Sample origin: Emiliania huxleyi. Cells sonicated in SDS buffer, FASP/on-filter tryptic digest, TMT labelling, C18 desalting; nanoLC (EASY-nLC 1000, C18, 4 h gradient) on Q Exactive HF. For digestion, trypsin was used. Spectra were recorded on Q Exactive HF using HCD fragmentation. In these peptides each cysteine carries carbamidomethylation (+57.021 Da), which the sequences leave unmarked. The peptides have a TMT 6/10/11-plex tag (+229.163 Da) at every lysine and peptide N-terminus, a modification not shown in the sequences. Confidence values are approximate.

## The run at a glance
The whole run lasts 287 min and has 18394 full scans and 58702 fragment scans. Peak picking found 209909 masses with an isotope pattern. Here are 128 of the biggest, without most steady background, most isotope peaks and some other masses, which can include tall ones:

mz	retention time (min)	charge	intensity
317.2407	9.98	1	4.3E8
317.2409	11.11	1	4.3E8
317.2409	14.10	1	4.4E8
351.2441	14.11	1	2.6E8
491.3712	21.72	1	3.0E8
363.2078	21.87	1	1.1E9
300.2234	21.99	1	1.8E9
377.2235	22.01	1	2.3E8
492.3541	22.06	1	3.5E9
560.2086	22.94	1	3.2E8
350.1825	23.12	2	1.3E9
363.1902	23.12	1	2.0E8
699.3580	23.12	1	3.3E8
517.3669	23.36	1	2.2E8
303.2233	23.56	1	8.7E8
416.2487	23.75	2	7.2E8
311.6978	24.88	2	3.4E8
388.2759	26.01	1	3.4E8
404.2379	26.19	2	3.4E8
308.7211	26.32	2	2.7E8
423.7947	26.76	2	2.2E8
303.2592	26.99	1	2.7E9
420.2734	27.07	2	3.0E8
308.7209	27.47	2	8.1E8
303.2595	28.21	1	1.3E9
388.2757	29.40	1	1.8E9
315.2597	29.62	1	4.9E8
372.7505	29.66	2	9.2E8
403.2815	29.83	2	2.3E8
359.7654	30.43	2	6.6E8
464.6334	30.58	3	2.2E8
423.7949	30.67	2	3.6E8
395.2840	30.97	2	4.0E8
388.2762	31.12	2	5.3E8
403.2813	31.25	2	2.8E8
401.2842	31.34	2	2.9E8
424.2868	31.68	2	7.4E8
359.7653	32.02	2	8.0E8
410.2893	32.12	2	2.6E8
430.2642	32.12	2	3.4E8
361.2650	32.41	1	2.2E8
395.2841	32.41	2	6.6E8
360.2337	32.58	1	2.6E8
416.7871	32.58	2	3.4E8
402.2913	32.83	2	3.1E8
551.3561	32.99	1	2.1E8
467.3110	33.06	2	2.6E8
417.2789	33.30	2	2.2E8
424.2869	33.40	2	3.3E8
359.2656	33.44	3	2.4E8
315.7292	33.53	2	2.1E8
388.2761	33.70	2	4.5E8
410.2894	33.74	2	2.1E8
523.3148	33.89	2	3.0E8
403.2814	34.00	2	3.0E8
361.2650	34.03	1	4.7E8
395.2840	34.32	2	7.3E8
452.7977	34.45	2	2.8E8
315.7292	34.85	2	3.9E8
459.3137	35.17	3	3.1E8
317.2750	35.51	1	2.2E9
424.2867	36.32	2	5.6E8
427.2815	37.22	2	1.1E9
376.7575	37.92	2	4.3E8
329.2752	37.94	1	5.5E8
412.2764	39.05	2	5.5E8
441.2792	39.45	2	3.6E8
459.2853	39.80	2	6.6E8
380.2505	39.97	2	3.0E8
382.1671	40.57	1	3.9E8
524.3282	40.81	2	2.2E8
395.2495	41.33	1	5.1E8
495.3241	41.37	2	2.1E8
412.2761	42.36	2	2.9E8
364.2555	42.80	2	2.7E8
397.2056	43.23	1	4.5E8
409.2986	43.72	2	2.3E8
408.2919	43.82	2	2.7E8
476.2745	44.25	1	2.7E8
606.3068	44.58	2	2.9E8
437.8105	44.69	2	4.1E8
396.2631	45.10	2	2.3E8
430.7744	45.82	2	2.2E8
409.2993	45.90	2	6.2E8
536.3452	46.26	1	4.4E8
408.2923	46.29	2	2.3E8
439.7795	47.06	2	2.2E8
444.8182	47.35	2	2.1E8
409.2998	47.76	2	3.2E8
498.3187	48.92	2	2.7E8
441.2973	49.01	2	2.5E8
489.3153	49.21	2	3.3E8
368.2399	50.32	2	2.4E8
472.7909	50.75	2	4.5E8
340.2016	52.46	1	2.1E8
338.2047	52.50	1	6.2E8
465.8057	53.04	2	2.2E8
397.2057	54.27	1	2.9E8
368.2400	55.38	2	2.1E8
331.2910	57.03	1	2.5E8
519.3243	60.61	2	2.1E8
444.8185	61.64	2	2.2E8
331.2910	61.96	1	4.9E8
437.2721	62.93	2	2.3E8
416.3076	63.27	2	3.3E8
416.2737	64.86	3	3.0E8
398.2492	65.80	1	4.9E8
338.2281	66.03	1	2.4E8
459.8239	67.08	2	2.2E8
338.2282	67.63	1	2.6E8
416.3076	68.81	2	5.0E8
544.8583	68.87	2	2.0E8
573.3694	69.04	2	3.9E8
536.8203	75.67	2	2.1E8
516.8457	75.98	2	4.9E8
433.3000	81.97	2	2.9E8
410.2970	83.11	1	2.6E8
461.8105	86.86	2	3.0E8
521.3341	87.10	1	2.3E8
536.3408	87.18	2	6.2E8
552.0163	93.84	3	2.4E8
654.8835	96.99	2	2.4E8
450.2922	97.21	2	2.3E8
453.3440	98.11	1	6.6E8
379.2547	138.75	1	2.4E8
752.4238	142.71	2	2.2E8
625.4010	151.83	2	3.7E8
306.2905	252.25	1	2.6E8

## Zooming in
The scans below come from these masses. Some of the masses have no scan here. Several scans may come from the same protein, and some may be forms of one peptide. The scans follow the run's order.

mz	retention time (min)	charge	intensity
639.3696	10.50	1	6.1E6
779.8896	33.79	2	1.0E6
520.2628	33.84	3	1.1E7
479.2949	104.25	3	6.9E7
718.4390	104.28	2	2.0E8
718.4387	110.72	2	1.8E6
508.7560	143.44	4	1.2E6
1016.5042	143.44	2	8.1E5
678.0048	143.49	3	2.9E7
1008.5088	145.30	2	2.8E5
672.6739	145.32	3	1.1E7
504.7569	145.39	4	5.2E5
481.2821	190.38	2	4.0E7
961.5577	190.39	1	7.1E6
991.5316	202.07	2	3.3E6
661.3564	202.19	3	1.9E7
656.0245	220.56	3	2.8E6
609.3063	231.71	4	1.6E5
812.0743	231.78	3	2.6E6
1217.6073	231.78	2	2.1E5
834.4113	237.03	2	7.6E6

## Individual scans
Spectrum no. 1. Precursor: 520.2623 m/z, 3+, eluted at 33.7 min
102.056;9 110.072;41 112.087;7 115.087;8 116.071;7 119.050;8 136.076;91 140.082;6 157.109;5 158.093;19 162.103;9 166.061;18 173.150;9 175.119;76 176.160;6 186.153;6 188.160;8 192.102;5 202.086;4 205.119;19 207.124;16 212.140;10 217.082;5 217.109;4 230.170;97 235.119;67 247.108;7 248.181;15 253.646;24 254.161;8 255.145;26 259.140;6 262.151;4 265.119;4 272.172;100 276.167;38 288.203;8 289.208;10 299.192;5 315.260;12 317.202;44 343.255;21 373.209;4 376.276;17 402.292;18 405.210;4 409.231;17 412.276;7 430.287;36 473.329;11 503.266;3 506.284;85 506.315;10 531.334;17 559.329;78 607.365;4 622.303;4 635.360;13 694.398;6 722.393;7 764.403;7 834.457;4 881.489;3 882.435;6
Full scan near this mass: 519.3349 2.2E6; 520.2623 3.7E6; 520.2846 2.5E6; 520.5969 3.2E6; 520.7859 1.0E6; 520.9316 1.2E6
Sequences that fit:
  SIEYTDDPHPR: 99%
Fragment annotation: y_2 = 272.17; tag ion = 230.17; imm(Y) = 136.08; y_4 = 506.28; b_3 = 559.33; y_1 = 175.12; PH internal = 235.12; b_1 = 317.20; imm(H) = 110.07; b_2 = 430.29; y_2-NH3 = 255.15; y_4++ = 253.65; y_3++ = 205.12; y_1-NH3 = 158.09; a_2 = 402.29; y_3 = 409.23; a_3 = 531.33; PH-CO internal = 207.12; a_1 = 289.21; imm(E) = 102.06; y_2-H2O = 254.16; b_4 = 722.39; imm(R-NH3) = 112.09; YT-H2O internal = 247.11; b_2-H2O = 412.28; a_4 = 694.40; y_1-H2O = 157.11; TD internal = 217.08; YT internal = 265.12

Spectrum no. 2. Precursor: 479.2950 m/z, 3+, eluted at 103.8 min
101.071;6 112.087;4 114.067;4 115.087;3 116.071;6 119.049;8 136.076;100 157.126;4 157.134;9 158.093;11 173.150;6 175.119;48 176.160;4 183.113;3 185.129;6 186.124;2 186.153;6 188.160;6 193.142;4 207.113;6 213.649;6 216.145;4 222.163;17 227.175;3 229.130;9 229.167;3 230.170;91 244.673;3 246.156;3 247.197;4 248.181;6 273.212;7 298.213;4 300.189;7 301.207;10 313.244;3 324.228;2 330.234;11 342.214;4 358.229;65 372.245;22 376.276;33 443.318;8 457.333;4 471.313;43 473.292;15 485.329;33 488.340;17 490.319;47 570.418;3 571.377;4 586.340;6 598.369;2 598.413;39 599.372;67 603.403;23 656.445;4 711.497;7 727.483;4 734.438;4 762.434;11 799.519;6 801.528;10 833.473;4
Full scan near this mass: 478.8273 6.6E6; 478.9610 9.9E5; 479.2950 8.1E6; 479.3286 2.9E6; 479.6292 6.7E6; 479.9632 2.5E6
Sequences that fit:
  QIQYALNK: 99%
Fragment annotation: imm(Y) = 136.08; tag ion = 230.17; b_3 = 599.37; b_1 = 358.23; y_2 = 490.32; b_2 = 471.31; y_1 = 376.28; y_3 = 603.40; prec-H2O+++ = 473.29; a_1 = 330.23; b_4 = 762.43; AL-CO internal = 157.13; a_2 = 443.32; AL internal = 185.13; imm(Q) = 101.07; a_3 = 571.38; a_4 = 734.44; b_5 = 833.47

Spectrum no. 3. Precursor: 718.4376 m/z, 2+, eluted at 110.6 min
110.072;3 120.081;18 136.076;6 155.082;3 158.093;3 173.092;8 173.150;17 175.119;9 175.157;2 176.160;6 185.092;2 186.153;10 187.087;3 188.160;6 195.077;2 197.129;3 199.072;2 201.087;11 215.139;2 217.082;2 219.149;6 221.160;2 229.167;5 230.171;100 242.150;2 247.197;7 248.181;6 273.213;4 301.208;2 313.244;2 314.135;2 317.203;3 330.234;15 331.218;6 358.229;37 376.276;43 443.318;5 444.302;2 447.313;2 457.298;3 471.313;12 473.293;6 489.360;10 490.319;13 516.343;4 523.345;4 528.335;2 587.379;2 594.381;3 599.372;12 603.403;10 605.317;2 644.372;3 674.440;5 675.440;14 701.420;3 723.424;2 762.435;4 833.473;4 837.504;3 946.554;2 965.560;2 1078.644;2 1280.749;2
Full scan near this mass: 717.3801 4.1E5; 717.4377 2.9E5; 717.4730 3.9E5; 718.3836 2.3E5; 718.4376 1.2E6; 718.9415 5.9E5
Same neutral mass as scan 2, in a different charge state, but 7 min later. Shared peaks include scan 2's b_1, b_2, b_3, b_4, b_5, y_1, y_2 and y_3.
Sequences that fit:
  QIQYALNK: 99%
Fragment annotation: tag ion = 230.17; y_1 = 376.28; b_1 = 358.23; a_1 = 330.23; y_2 = 490.32; b_3 = 599.37; b_2 = 471.31; y_3 = 603.40; imm(Y) = 136.08; y_2-NH3 = 473.29; y_4 = 674.44; a_2 = 443.32; b_5 = 833.47; b_4 = 762.44; y_5 = 837.50; y_7 = 1078.64; b_6 = 946.55; y_6 = 965.56

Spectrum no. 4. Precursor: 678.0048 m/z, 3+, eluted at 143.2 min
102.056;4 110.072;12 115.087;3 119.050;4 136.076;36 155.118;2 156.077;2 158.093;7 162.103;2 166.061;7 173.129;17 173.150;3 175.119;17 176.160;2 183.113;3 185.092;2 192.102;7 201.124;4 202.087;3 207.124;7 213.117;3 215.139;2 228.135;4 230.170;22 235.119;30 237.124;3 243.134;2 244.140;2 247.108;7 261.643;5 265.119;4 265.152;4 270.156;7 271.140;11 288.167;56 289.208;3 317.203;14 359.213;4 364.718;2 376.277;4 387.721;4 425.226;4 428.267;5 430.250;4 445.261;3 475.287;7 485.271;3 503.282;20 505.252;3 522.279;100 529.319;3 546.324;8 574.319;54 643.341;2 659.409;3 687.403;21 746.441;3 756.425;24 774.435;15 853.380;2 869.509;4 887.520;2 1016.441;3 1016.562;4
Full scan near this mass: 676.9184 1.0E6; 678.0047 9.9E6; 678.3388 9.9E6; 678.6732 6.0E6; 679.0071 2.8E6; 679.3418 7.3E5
Sequences that fit:
  SWALSIEYTDDPHP[Oxidation]R: 90%
Fragment annotation: y_4 = 522.28; y_2 = 288.17; b_3 = 574.32; y_2-NH3++ = 136.08; PH internal = 235.12; b_5-H2O = 756.43; tag ion = 230.17; b_4 = 687.40; b_2 = 503.28; LS-CO internal = 173.13; y_1 = 175.12; b_5 = 774.44; b_1 = 317.20; imm(H) = 110.07; y_2-NH3 = 271.14; a_3 = 546.32; y_2-H2O = 270.16; a_2 = 475.29; PH-CO internal = 207.12; y_1-NH3 = 158.09; YT-H2O internal = 247.11; y_4++ = 261.64; YT internal = 265.12; b_7 = 1016.56; LS internal = 201.12; imm(E) = 102.06; b_6-H2O = 869.51; y_3 = 425.23; y_3++ = 213.12; YT-CO internal = 237.12; a_4 = 659.41; LS-H2O internal = 183.11; a_1 = 289.21; b_2-H2O = 485.27; y_8 = 1016.44; a_5 = 746.44; y_4-NH3 = 505.25; IE-CO internal = 215.14; b_6 = 887.52; IE internal = 243.13; y_7 = 853.38

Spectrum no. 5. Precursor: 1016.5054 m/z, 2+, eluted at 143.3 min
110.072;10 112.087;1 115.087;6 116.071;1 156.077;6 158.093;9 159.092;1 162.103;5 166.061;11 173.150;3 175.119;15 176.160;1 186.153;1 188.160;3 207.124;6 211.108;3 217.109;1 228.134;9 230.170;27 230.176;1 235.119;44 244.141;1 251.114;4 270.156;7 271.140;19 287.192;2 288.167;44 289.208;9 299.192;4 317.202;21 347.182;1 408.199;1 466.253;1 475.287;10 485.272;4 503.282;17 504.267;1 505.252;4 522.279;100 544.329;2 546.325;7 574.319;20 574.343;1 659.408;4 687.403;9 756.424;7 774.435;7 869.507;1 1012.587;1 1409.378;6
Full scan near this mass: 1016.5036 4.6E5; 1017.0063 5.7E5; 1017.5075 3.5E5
The same neutral mass as scan 4, at another charge and at about the same time. Recurring here: that scan's b_1, b_2, b_3, b_4, b_5, y_1, y_2 and y_4.
Sequences that fit:
  SWALSIEYTDDPHP[Oxidation]R: 75%
Fragment annotation: y_4 = 522.28; PH internal = 235.12; y_2 = 288.17; tag ion = 230.17; b_1 = 317.20; b_3 = 574.32; y_2-NH3 = 271.14; b_2 = 503.28; y_1 = 175.12; imm(H) = 110.07; a_2 = 475.29; a_1 = 289.21; b_4 = 687.40; y_1-NH3 = 158.09; b_5 = 774.44; b_5-H2O = 756.42; a_3 = 546.33; y_2-H2O = 270.16; PH-CO internal = 207.12; y_4-NH3 = 505.25; b_2-H2O = 485.27; HP[Oxidation] internal = 251.11; a_4 = 659.41; imm(R-NH3) = 112.09; b_6-H2O = 869.51; y_4-H2O = 504.27; imm(W) = 159.09; y_3-NH3 = 408.20

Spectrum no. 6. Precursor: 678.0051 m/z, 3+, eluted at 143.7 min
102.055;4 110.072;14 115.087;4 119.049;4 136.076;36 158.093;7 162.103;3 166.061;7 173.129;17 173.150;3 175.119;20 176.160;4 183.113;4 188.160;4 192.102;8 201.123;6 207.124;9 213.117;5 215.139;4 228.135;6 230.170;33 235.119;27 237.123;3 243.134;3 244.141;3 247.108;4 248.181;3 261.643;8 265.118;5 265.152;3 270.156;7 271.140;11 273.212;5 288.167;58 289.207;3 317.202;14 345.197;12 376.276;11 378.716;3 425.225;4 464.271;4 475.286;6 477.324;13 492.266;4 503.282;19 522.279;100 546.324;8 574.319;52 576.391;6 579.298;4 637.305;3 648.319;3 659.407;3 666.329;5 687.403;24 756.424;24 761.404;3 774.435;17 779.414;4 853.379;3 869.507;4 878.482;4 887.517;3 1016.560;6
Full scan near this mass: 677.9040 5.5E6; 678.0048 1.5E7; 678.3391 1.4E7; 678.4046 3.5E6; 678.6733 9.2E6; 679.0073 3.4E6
Same precursor as scan 4. The peaks in common include that scan's b_7, y_1, y_2, y_3, y_3++, y_4, y_4++ and y_7.
Sequences that fit:
  SWALSIEYTDDPHP[Oxidation]R: 90%
Fragment annotation: y_4 = 522.28; y_2 = 288.17; b_3 = 574.32; y_2-NH3++ = 136.08; tag ion = 230.17; PH internal = 235.12; b_4 = 687.40; b_5-H2O = 756.42; y_1 = 175.12; b_2 = 503.28; b_5 = 774.44; LS-CO internal = 173.13; b_1 = 317.20; imm(H) = 110.07; y_2-NH3 = 271.14; PH-CO internal = 207.12; y_4++ = 261.64; a_3 = 546.32; y_2-H2O = 270.16; y_1-NH3 = 158.09; LS internal = 201.12; a_2 = 475.29; b_7 = 1016.56; YT internal = 265.12; y_3++ = 213.12; YT-H2O internal = 247.11; b_6-H2O = 869.51; IE-CO internal = 215.14; imm(E) = 102.06; LS-H2O internal = 183.11; y_3 = 425.23; YT-CO internal = 237.12; b_6 = 887.52; IE internal = 243.13; y_7 = 853.38; a_4 = 659.41; y_5 = 637.31; a_1 = 289.21

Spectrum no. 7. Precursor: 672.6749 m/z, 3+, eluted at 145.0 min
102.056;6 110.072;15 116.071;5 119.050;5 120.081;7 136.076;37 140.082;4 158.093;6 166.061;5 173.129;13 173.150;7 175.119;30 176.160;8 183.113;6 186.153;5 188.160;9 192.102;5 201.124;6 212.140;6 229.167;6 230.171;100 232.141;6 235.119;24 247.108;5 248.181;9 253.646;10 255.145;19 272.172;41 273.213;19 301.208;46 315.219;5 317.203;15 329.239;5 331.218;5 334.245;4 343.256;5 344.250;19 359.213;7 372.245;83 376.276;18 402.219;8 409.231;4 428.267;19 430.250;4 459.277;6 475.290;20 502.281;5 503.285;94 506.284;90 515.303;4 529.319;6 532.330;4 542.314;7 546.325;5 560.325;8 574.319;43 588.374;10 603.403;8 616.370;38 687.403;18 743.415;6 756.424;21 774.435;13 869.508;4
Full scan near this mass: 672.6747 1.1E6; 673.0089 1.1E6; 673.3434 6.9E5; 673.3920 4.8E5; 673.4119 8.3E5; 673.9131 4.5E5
Against scan 4, this peptide measures about 15.99 Da lighter. Shared peaks include scan 4's b_1, b_2, b_3, b_4, b_5 and y_1. Moved by the same mass, divided by the ion's charge: that scan's y_2 to 272.17, y_3 to 409.23, y_4 to 506.28, y_4++ to 253.65.
Sequences that fit:
  SWALSIEYTDDPHPR: 99%
Fragment annotation: tag ion = 230.17; b_2 = 503.29; y_4 = 506.28; b_3 = 574.32; y_2 = 272.17; imm(Y) = 136.08; y_1 = 175.12; PH internal = 235.12; b_5-H2O = 756.42; a_2 = 475.29; y_2-NH3 = 255.15; b_4 = 687.40; b_1 = 317.20; imm(H) = 110.07; LS-CO internal = 173.13; b_5 = 774.44; y_4++ = 253.65; LS-H2O internal = 183.11; y_1-NH3 = 158.09; imm(E) = 102.06; LS internal = 201.12; a_3 = 546.33; y_3 = 409.23; b_6-H2O = 869.51

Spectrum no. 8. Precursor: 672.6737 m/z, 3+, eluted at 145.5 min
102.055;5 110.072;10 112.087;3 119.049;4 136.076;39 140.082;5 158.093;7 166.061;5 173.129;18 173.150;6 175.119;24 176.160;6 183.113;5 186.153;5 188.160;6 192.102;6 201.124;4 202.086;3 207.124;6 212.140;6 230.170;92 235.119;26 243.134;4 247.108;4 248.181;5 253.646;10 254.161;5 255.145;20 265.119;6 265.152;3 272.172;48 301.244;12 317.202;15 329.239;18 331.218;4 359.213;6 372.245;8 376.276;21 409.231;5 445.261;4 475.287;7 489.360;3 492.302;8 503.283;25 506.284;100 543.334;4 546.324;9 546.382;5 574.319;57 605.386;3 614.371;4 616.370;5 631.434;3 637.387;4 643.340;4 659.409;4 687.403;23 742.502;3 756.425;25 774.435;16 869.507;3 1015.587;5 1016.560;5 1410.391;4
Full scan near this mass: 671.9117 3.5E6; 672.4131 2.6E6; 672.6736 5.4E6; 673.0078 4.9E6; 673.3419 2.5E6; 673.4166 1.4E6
The same precursor as scan 7. Shared peaks include scan 7's b_3, b_4, b_5, y_1, y_2, y_3, y_4 and y_4++.
Sequences that fit:
  SWALSIEYTDDPHPR: 99%
Fragment annotation: y_4 = 506.28; tag ion = 230.17; b_3 = 574.32; y_2 = 272.17; imm(Y) = 136.08; PH internal = 235.12; b_5-H2O = 756.43; b_2 = 503.28; y_1 = 175.12; b_4 = 687.40; y_2-NH3 = 255.15; LS-CO internal = 173.13; b_5 = 774.44; b_1 = 317.20; imm(H) = 110.07; y_4++ = 253.65; a_3 = 546.32; a_2 = 475.29; y_1-NH3 = 158.09; PH-CO internal = 207.12; YT internal = 265.12; LS-H2O internal = 183.11; y_3 = 409.23; b_7 = 1016.56; imm(E) = 102.06; y_2-H2O = 254.16; YT-H2O internal = 247.11; a_4 = 659.41; LS internal = 201.12; IE internal = 243.13; imm(R-NH3) = 112.09; b_6-H2O = 869.51

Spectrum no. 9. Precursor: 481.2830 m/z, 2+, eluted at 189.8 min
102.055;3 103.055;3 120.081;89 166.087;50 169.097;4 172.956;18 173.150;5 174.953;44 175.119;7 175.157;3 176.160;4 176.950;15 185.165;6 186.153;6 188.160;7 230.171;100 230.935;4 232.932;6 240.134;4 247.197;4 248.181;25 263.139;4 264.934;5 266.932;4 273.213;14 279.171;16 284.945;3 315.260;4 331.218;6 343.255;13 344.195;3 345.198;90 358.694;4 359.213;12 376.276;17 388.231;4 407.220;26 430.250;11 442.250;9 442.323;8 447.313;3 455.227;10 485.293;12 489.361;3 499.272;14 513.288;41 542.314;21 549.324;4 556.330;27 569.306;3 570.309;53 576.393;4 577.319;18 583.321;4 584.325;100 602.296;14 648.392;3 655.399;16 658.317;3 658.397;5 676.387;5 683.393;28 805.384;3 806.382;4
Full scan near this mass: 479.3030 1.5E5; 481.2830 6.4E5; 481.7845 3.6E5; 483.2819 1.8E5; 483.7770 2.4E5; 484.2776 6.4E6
Sequences that fit:
  DPAAVLF: 98%
Fragment annotation: tag ion = 230.17; b_4 = 584.33; b_1 = 345.20; imm(F) = 120.08; y_1 = 166.09; b_3 = 513.29; b_5 = 683.39; a_4 = 556.33; a_5 = 655.40; y_2 = 279.17; a_3 = 485.29; b_2 = 442.25; PAA internal = 240.13; PA internal = 169.10

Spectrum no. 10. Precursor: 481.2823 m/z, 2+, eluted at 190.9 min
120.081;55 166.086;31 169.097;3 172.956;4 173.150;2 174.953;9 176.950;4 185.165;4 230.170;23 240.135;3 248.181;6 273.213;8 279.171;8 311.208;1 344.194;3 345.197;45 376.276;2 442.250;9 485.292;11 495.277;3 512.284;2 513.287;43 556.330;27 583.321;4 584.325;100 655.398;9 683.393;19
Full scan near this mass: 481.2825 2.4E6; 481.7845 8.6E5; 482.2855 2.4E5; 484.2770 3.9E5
Same precursor as scan 9. Recurring here: scan 9's b_1, b_2, b_3, b_4, b_5, y_1 and y_2.
Sequences that fit:
  DPAAVLF: 99%
Fragment annotation: b_4 = 584.33; imm(F) = 120.08; b_1 = 345.20; b_3 = 513.29; y_1 = 166.09; a_4 = 556.33; tag ion = 230.17; b_5 = 683.39; a_3 = 485.29; a_5 = 655.40; b_2 = 442.25; y_2 = 279.17; PA internal = 169.10; PAA internal = 240.14; b_3-H2O = 495.28

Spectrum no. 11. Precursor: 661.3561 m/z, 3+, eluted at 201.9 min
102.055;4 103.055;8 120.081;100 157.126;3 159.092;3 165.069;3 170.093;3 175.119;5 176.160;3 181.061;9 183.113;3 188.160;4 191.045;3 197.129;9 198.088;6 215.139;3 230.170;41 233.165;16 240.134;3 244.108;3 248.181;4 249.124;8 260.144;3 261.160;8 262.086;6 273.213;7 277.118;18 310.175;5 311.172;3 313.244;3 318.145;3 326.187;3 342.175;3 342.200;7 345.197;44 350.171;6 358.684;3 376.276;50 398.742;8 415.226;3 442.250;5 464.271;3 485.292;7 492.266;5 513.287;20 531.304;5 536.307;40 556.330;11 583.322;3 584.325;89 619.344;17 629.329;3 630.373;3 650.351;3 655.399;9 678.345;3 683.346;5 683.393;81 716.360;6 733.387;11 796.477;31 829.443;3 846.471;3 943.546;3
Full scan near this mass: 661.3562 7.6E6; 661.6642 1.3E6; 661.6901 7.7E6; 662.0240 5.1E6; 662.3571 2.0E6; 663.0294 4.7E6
Relative to scan 9, the neutral mass is about 1020.50 Da heavier. Shared peaks include scan 9's b_1, b_2, b_3, b_4 and b_5.
Sequences that fit:
  DPAAVLFEINM[Oxidation]CK: 99%
Fragment annotation: imm(F) = 120.08; b_4 = 584.33; b_5 = 683.39; y_1 = 376.28; b_1 = 345.20; tag ion = 230.17; y_2 = 536.31; b_6 = 796.48; b_3 = 513.29; FE internal = 277.12; y_3-CH4SO = 619.34; LF-CO internal = 233.17; y_4-CH4SO = 733.39; a_4 = 556.33; a_5 = 655.40; LF internal = 261.16; FE-CO internal = 249.12; a_3 = 485.29; NM[Oxidation] internal = 262.09; y_3-CH4SO++ = 310.18; y_3 = 683.35; b_2 = 442.25; imm(E) = 102.06; y_3++ = 342.18; y_5-CH4SO = 846.47; PAA internal = 240.13; b_7 = 943.55; y_2-NH3++ = 260.14

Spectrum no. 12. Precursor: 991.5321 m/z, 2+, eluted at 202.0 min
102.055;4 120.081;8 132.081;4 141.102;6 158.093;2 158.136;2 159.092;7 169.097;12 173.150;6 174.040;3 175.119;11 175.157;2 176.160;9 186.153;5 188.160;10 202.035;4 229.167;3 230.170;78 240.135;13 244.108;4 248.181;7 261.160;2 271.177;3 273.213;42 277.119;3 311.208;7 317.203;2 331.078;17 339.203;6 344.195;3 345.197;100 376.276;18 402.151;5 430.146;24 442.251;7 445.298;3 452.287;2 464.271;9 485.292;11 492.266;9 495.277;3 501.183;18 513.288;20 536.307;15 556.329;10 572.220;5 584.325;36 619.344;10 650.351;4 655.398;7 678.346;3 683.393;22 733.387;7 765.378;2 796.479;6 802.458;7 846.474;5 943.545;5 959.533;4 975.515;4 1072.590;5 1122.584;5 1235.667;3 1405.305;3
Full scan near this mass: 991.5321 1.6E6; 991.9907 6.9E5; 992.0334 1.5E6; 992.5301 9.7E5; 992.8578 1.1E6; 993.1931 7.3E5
Same neutral mass as scan 11, in a different charge state and at about the same time. The peaks in common include that scan's b_2, b_3, b_4, b_5, b_6, b_7, y_1 and y_2.
Sequences that fit:
  DPAAVLFEINM[Oxidation]CK: 98%
Fragment annotation: b_1 = 345.20; tag ion = 230.17; b_4 = 584.33; b_5 = 683.39; b_3 = 513.29; y_1 = 376.28; y_2 = 536.31; PAA internal = 240.14; a_3 = 485.29; y_3-CH4SO = 619.34; a_4 = 556.33; imm(F) = 120.08; b_2 = 442.25; y_4-CH4SO = 733.39; a_5 = 655.40; b_6 = 796.48; PAAV internal = 339.20; y_5-CH4SO = 846.47; b_7 = 943.55; y_7-CH4SO = 1122.58; b_8 = 1072.59; y_6-CH4SO = 975.52; prec-CH4SO++ = 959.53; imm(E) = 102.06; y_8-CH4SO = 1235.67; b_3-H2O = 495.28; PAAVL internal = 452.29; a_1 = 317.20

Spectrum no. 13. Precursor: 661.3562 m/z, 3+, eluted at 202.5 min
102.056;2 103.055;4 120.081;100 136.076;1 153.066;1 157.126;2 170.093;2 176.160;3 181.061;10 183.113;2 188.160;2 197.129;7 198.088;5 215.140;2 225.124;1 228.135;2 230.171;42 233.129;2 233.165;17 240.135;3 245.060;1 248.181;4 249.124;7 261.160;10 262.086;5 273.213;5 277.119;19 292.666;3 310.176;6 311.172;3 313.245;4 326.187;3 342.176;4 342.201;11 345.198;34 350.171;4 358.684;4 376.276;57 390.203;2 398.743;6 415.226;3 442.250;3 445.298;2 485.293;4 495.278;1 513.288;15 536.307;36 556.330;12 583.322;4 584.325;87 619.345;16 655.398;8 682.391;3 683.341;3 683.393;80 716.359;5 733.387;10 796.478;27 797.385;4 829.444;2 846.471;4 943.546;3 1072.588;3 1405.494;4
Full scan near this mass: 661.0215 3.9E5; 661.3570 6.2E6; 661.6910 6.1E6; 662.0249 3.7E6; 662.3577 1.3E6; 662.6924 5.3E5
Same precursor as scan 11. Recurring here: scan 11's b_4, b_5, b_6, b_7, y_1, y_2, y_3 and y_3++.
Sequences that fit:
  DPAAVLFEINM[Oxidation]CK: 99%
Fragment annotation: imm(F) = 120.08; b_4 = 584.33; b_5 = 683.39; y_1 = 376.28; tag ion = 230.17; y_2 = 536.31; b_1 = 345.20; b_6 = 796.48; FE internal = 277.12; LF-CO internal = 233.17; y_3-CH4SO = 619.35; b_3 = 513.29; a_4 = 556.33; y_4-CH4SO = 733.39; LF internal = 261.16; a_5 = 655.40; FE-CO internal = 249.12; y_3-CH4SO++ = 310.18; NM[Oxidation] internal = 262.09; a_3 = 485.29; y_3++ = 342.18; y_4 = 797.39; y_5-CH4SO = 846.47; b_7 = 943.55; b_2 = 442.25; PAA internal = 240.14; b_8 = 1072.59; y_3 = 683.34; imm(E) = 102.06; LFE internal = 390.20; IN internal = 228.14; b_3-H2O = 495.28

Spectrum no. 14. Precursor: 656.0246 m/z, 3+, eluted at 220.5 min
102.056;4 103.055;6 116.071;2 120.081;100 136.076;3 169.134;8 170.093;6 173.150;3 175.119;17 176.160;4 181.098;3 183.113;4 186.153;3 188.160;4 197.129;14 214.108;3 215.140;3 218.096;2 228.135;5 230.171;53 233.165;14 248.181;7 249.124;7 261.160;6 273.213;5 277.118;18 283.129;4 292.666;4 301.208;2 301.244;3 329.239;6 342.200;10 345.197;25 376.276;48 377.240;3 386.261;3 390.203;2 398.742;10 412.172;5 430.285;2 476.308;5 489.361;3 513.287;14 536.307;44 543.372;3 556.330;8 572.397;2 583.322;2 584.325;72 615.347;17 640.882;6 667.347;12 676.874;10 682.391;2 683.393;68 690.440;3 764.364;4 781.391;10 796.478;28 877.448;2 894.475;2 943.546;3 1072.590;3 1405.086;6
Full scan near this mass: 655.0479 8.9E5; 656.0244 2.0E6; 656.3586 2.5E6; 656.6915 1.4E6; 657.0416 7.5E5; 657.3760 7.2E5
Compared with scan 11, this peptide measures about 15.99 Da lighter. Recurring here: scan 11's b_1, b_3, b_4, b_5, b_6, b_7, y_1 and y_2. Shifted by that mass: scan 11's y_3 to 667.35.
Sequences that fit:
  DPAAVLFEINMCK: 99%
Fragment annotation: imm(F) = 120.08; b_4 = 584.33; b_5 = 683.39; tag ion = 230.17; y_1 = 376.28; y_2 = 536.31; b_6 = 796.48; b_1 = 345.20; FE internal = 277.12; b_3 = 513.29; LF-CO internal = 233.17; y_3 = 667.35; y_4 = 781.39; a_4 = 556.33; FE-CO internal = 249.12; LF internal = 261.16; IN internal = 228.14; imm(E) = 102.06; y_4-NH3 = 764.36; b_8 = 1072.59; b_7 = 943.55; y_5 = 894.48; LFE internal = 390.20; y_5-NH3 = 877.45

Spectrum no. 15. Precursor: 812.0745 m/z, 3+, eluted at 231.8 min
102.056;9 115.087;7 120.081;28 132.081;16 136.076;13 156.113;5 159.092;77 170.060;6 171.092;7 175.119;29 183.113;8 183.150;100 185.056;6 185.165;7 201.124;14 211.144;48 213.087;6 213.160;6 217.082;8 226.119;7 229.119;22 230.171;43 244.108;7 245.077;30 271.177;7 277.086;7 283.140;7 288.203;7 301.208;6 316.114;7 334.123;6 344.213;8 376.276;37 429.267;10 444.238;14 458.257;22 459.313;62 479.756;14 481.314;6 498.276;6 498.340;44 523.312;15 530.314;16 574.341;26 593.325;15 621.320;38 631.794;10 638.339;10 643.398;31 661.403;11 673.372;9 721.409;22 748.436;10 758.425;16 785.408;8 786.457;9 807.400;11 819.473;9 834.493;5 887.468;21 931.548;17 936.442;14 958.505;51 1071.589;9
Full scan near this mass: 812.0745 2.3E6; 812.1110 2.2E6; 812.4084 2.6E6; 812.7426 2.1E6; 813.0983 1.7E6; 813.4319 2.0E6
Sequences that fit:
  NNYWEM[Oxidation]WGLPLFDM[Oxidation]K: 99%
Fragment annotation: imm(W) = 159.09; y_2-CH4SO = 459.31; tag ion = 230.17; b_3 = 621.32; y_1 = 376.28; imm(F) = 120.08; y_3-CH4SO = 574.34; b_2 = 458.26; y_4-CH4SO = 721.41; y_6-CH4SO = 931.55; y_2 = 523.31; a_3 = 593.33; b_5 = 936.44; imm(Y) = 136.08; b_4 = 807.40; y_3 = 638.34; imm(E) = 102.06; b_1 = 344.21; y_4 = 785.41; y_6++ = 498.28; y_5-CH4SO = 834.49

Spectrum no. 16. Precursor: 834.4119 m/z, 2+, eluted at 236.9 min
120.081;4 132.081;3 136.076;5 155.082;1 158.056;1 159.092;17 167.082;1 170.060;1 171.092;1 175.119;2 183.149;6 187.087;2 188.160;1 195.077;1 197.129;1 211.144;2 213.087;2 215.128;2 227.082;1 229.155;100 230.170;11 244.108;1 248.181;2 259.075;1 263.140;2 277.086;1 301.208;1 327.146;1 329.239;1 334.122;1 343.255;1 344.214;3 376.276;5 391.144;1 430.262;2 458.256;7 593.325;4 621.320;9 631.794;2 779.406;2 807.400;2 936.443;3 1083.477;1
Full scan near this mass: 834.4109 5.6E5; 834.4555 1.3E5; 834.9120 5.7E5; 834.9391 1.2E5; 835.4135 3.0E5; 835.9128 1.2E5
Compared with scan 15, this peptide measures about 766.39 Da lighter. Shared peaks include scan 15's b_1, b_2, b_3, b_4 and b_5.
Sequences that fit:
  NNYWEM[Oxidation]WGLPL: 99%
Fragment annotation: y_2 = 229.16; imm(W) = 159.09; tag ion = 230.17; b_3 = 621.32; b_2 = 458.26; imm(Y) = 136.08; a_3 = 593.33; b_5 = 936.44; b_1 = 344.21; a_2 = 430.26; y_2-H2O = 211.14; b_4 = 807.40; a_4 = 779.41; WG internal = 244.11; EM[Oxidation]-H2O internal = 259.08; M[Oxidation]WG internal = 391.14; b_6 = 1083.48; M[Oxidation]W internal = 334.12; EM[Oxidation] internal = 277.09

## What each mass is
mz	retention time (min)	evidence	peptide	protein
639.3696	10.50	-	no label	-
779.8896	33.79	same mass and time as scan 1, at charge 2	SIEYTDDPHPR	rbcS
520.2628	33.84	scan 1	SIEYTDDPHPR	rbcS
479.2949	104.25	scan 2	QIQYALNK	rbcS
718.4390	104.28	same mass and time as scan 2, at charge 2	QIQYALNK	rbcS
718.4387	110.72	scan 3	QIQYALNK	rbcS
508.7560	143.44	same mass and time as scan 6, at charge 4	SWALSIEYTDDPHP[Oxidation]R	rbcS
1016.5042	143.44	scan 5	SWALSIEYTDDPHP[Oxidation]R (uncertain)	rbcS, if the peptide is right
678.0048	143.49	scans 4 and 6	SWALSIEYTDDPHP[Oxidation]R	rbcS
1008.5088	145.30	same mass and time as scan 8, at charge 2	SWALSIEYTDDPHPR	rbcS
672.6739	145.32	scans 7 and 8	SWALSIEYTDDPHPR	rbcS
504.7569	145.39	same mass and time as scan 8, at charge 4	SWALSIEYTDDPHPR	rbcS
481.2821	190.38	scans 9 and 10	DPAAVLF	rbcS
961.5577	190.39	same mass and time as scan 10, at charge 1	DPAAVLF	rbcS
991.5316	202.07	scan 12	DPAAVLFEINM[Oxidation]CK	rbcS
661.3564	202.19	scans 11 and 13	DPAAVLFEINM[Oxidation]CK	rbcS
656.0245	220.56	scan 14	DPAAVLFEINMCK	rbcS
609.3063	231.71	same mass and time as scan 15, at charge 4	NNYWEM[Oxidation]WGLPLFDM[Oxidation]K	rbcS
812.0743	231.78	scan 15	NNYWEM[Oxidation]WGLPLFDM[Oxidation]K	rbcS
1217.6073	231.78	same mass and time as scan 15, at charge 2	NNYWEM[Oxidation]WGLPLFDM[Oxidation]K	rbcS
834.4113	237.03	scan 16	NNYWEM[Oxidation]WGLPL	rbcS

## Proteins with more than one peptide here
- Scans 1, 2, 3, 4, 6, 7, 8, 9, 10, 11, 12, 13, 14, 15 and 16: 7 peptides of Multifunctional fusion protein (rbcS, Q4G3F3). These scans cover residues 22-72 of its 139 residues. Scan 5 may belong here too.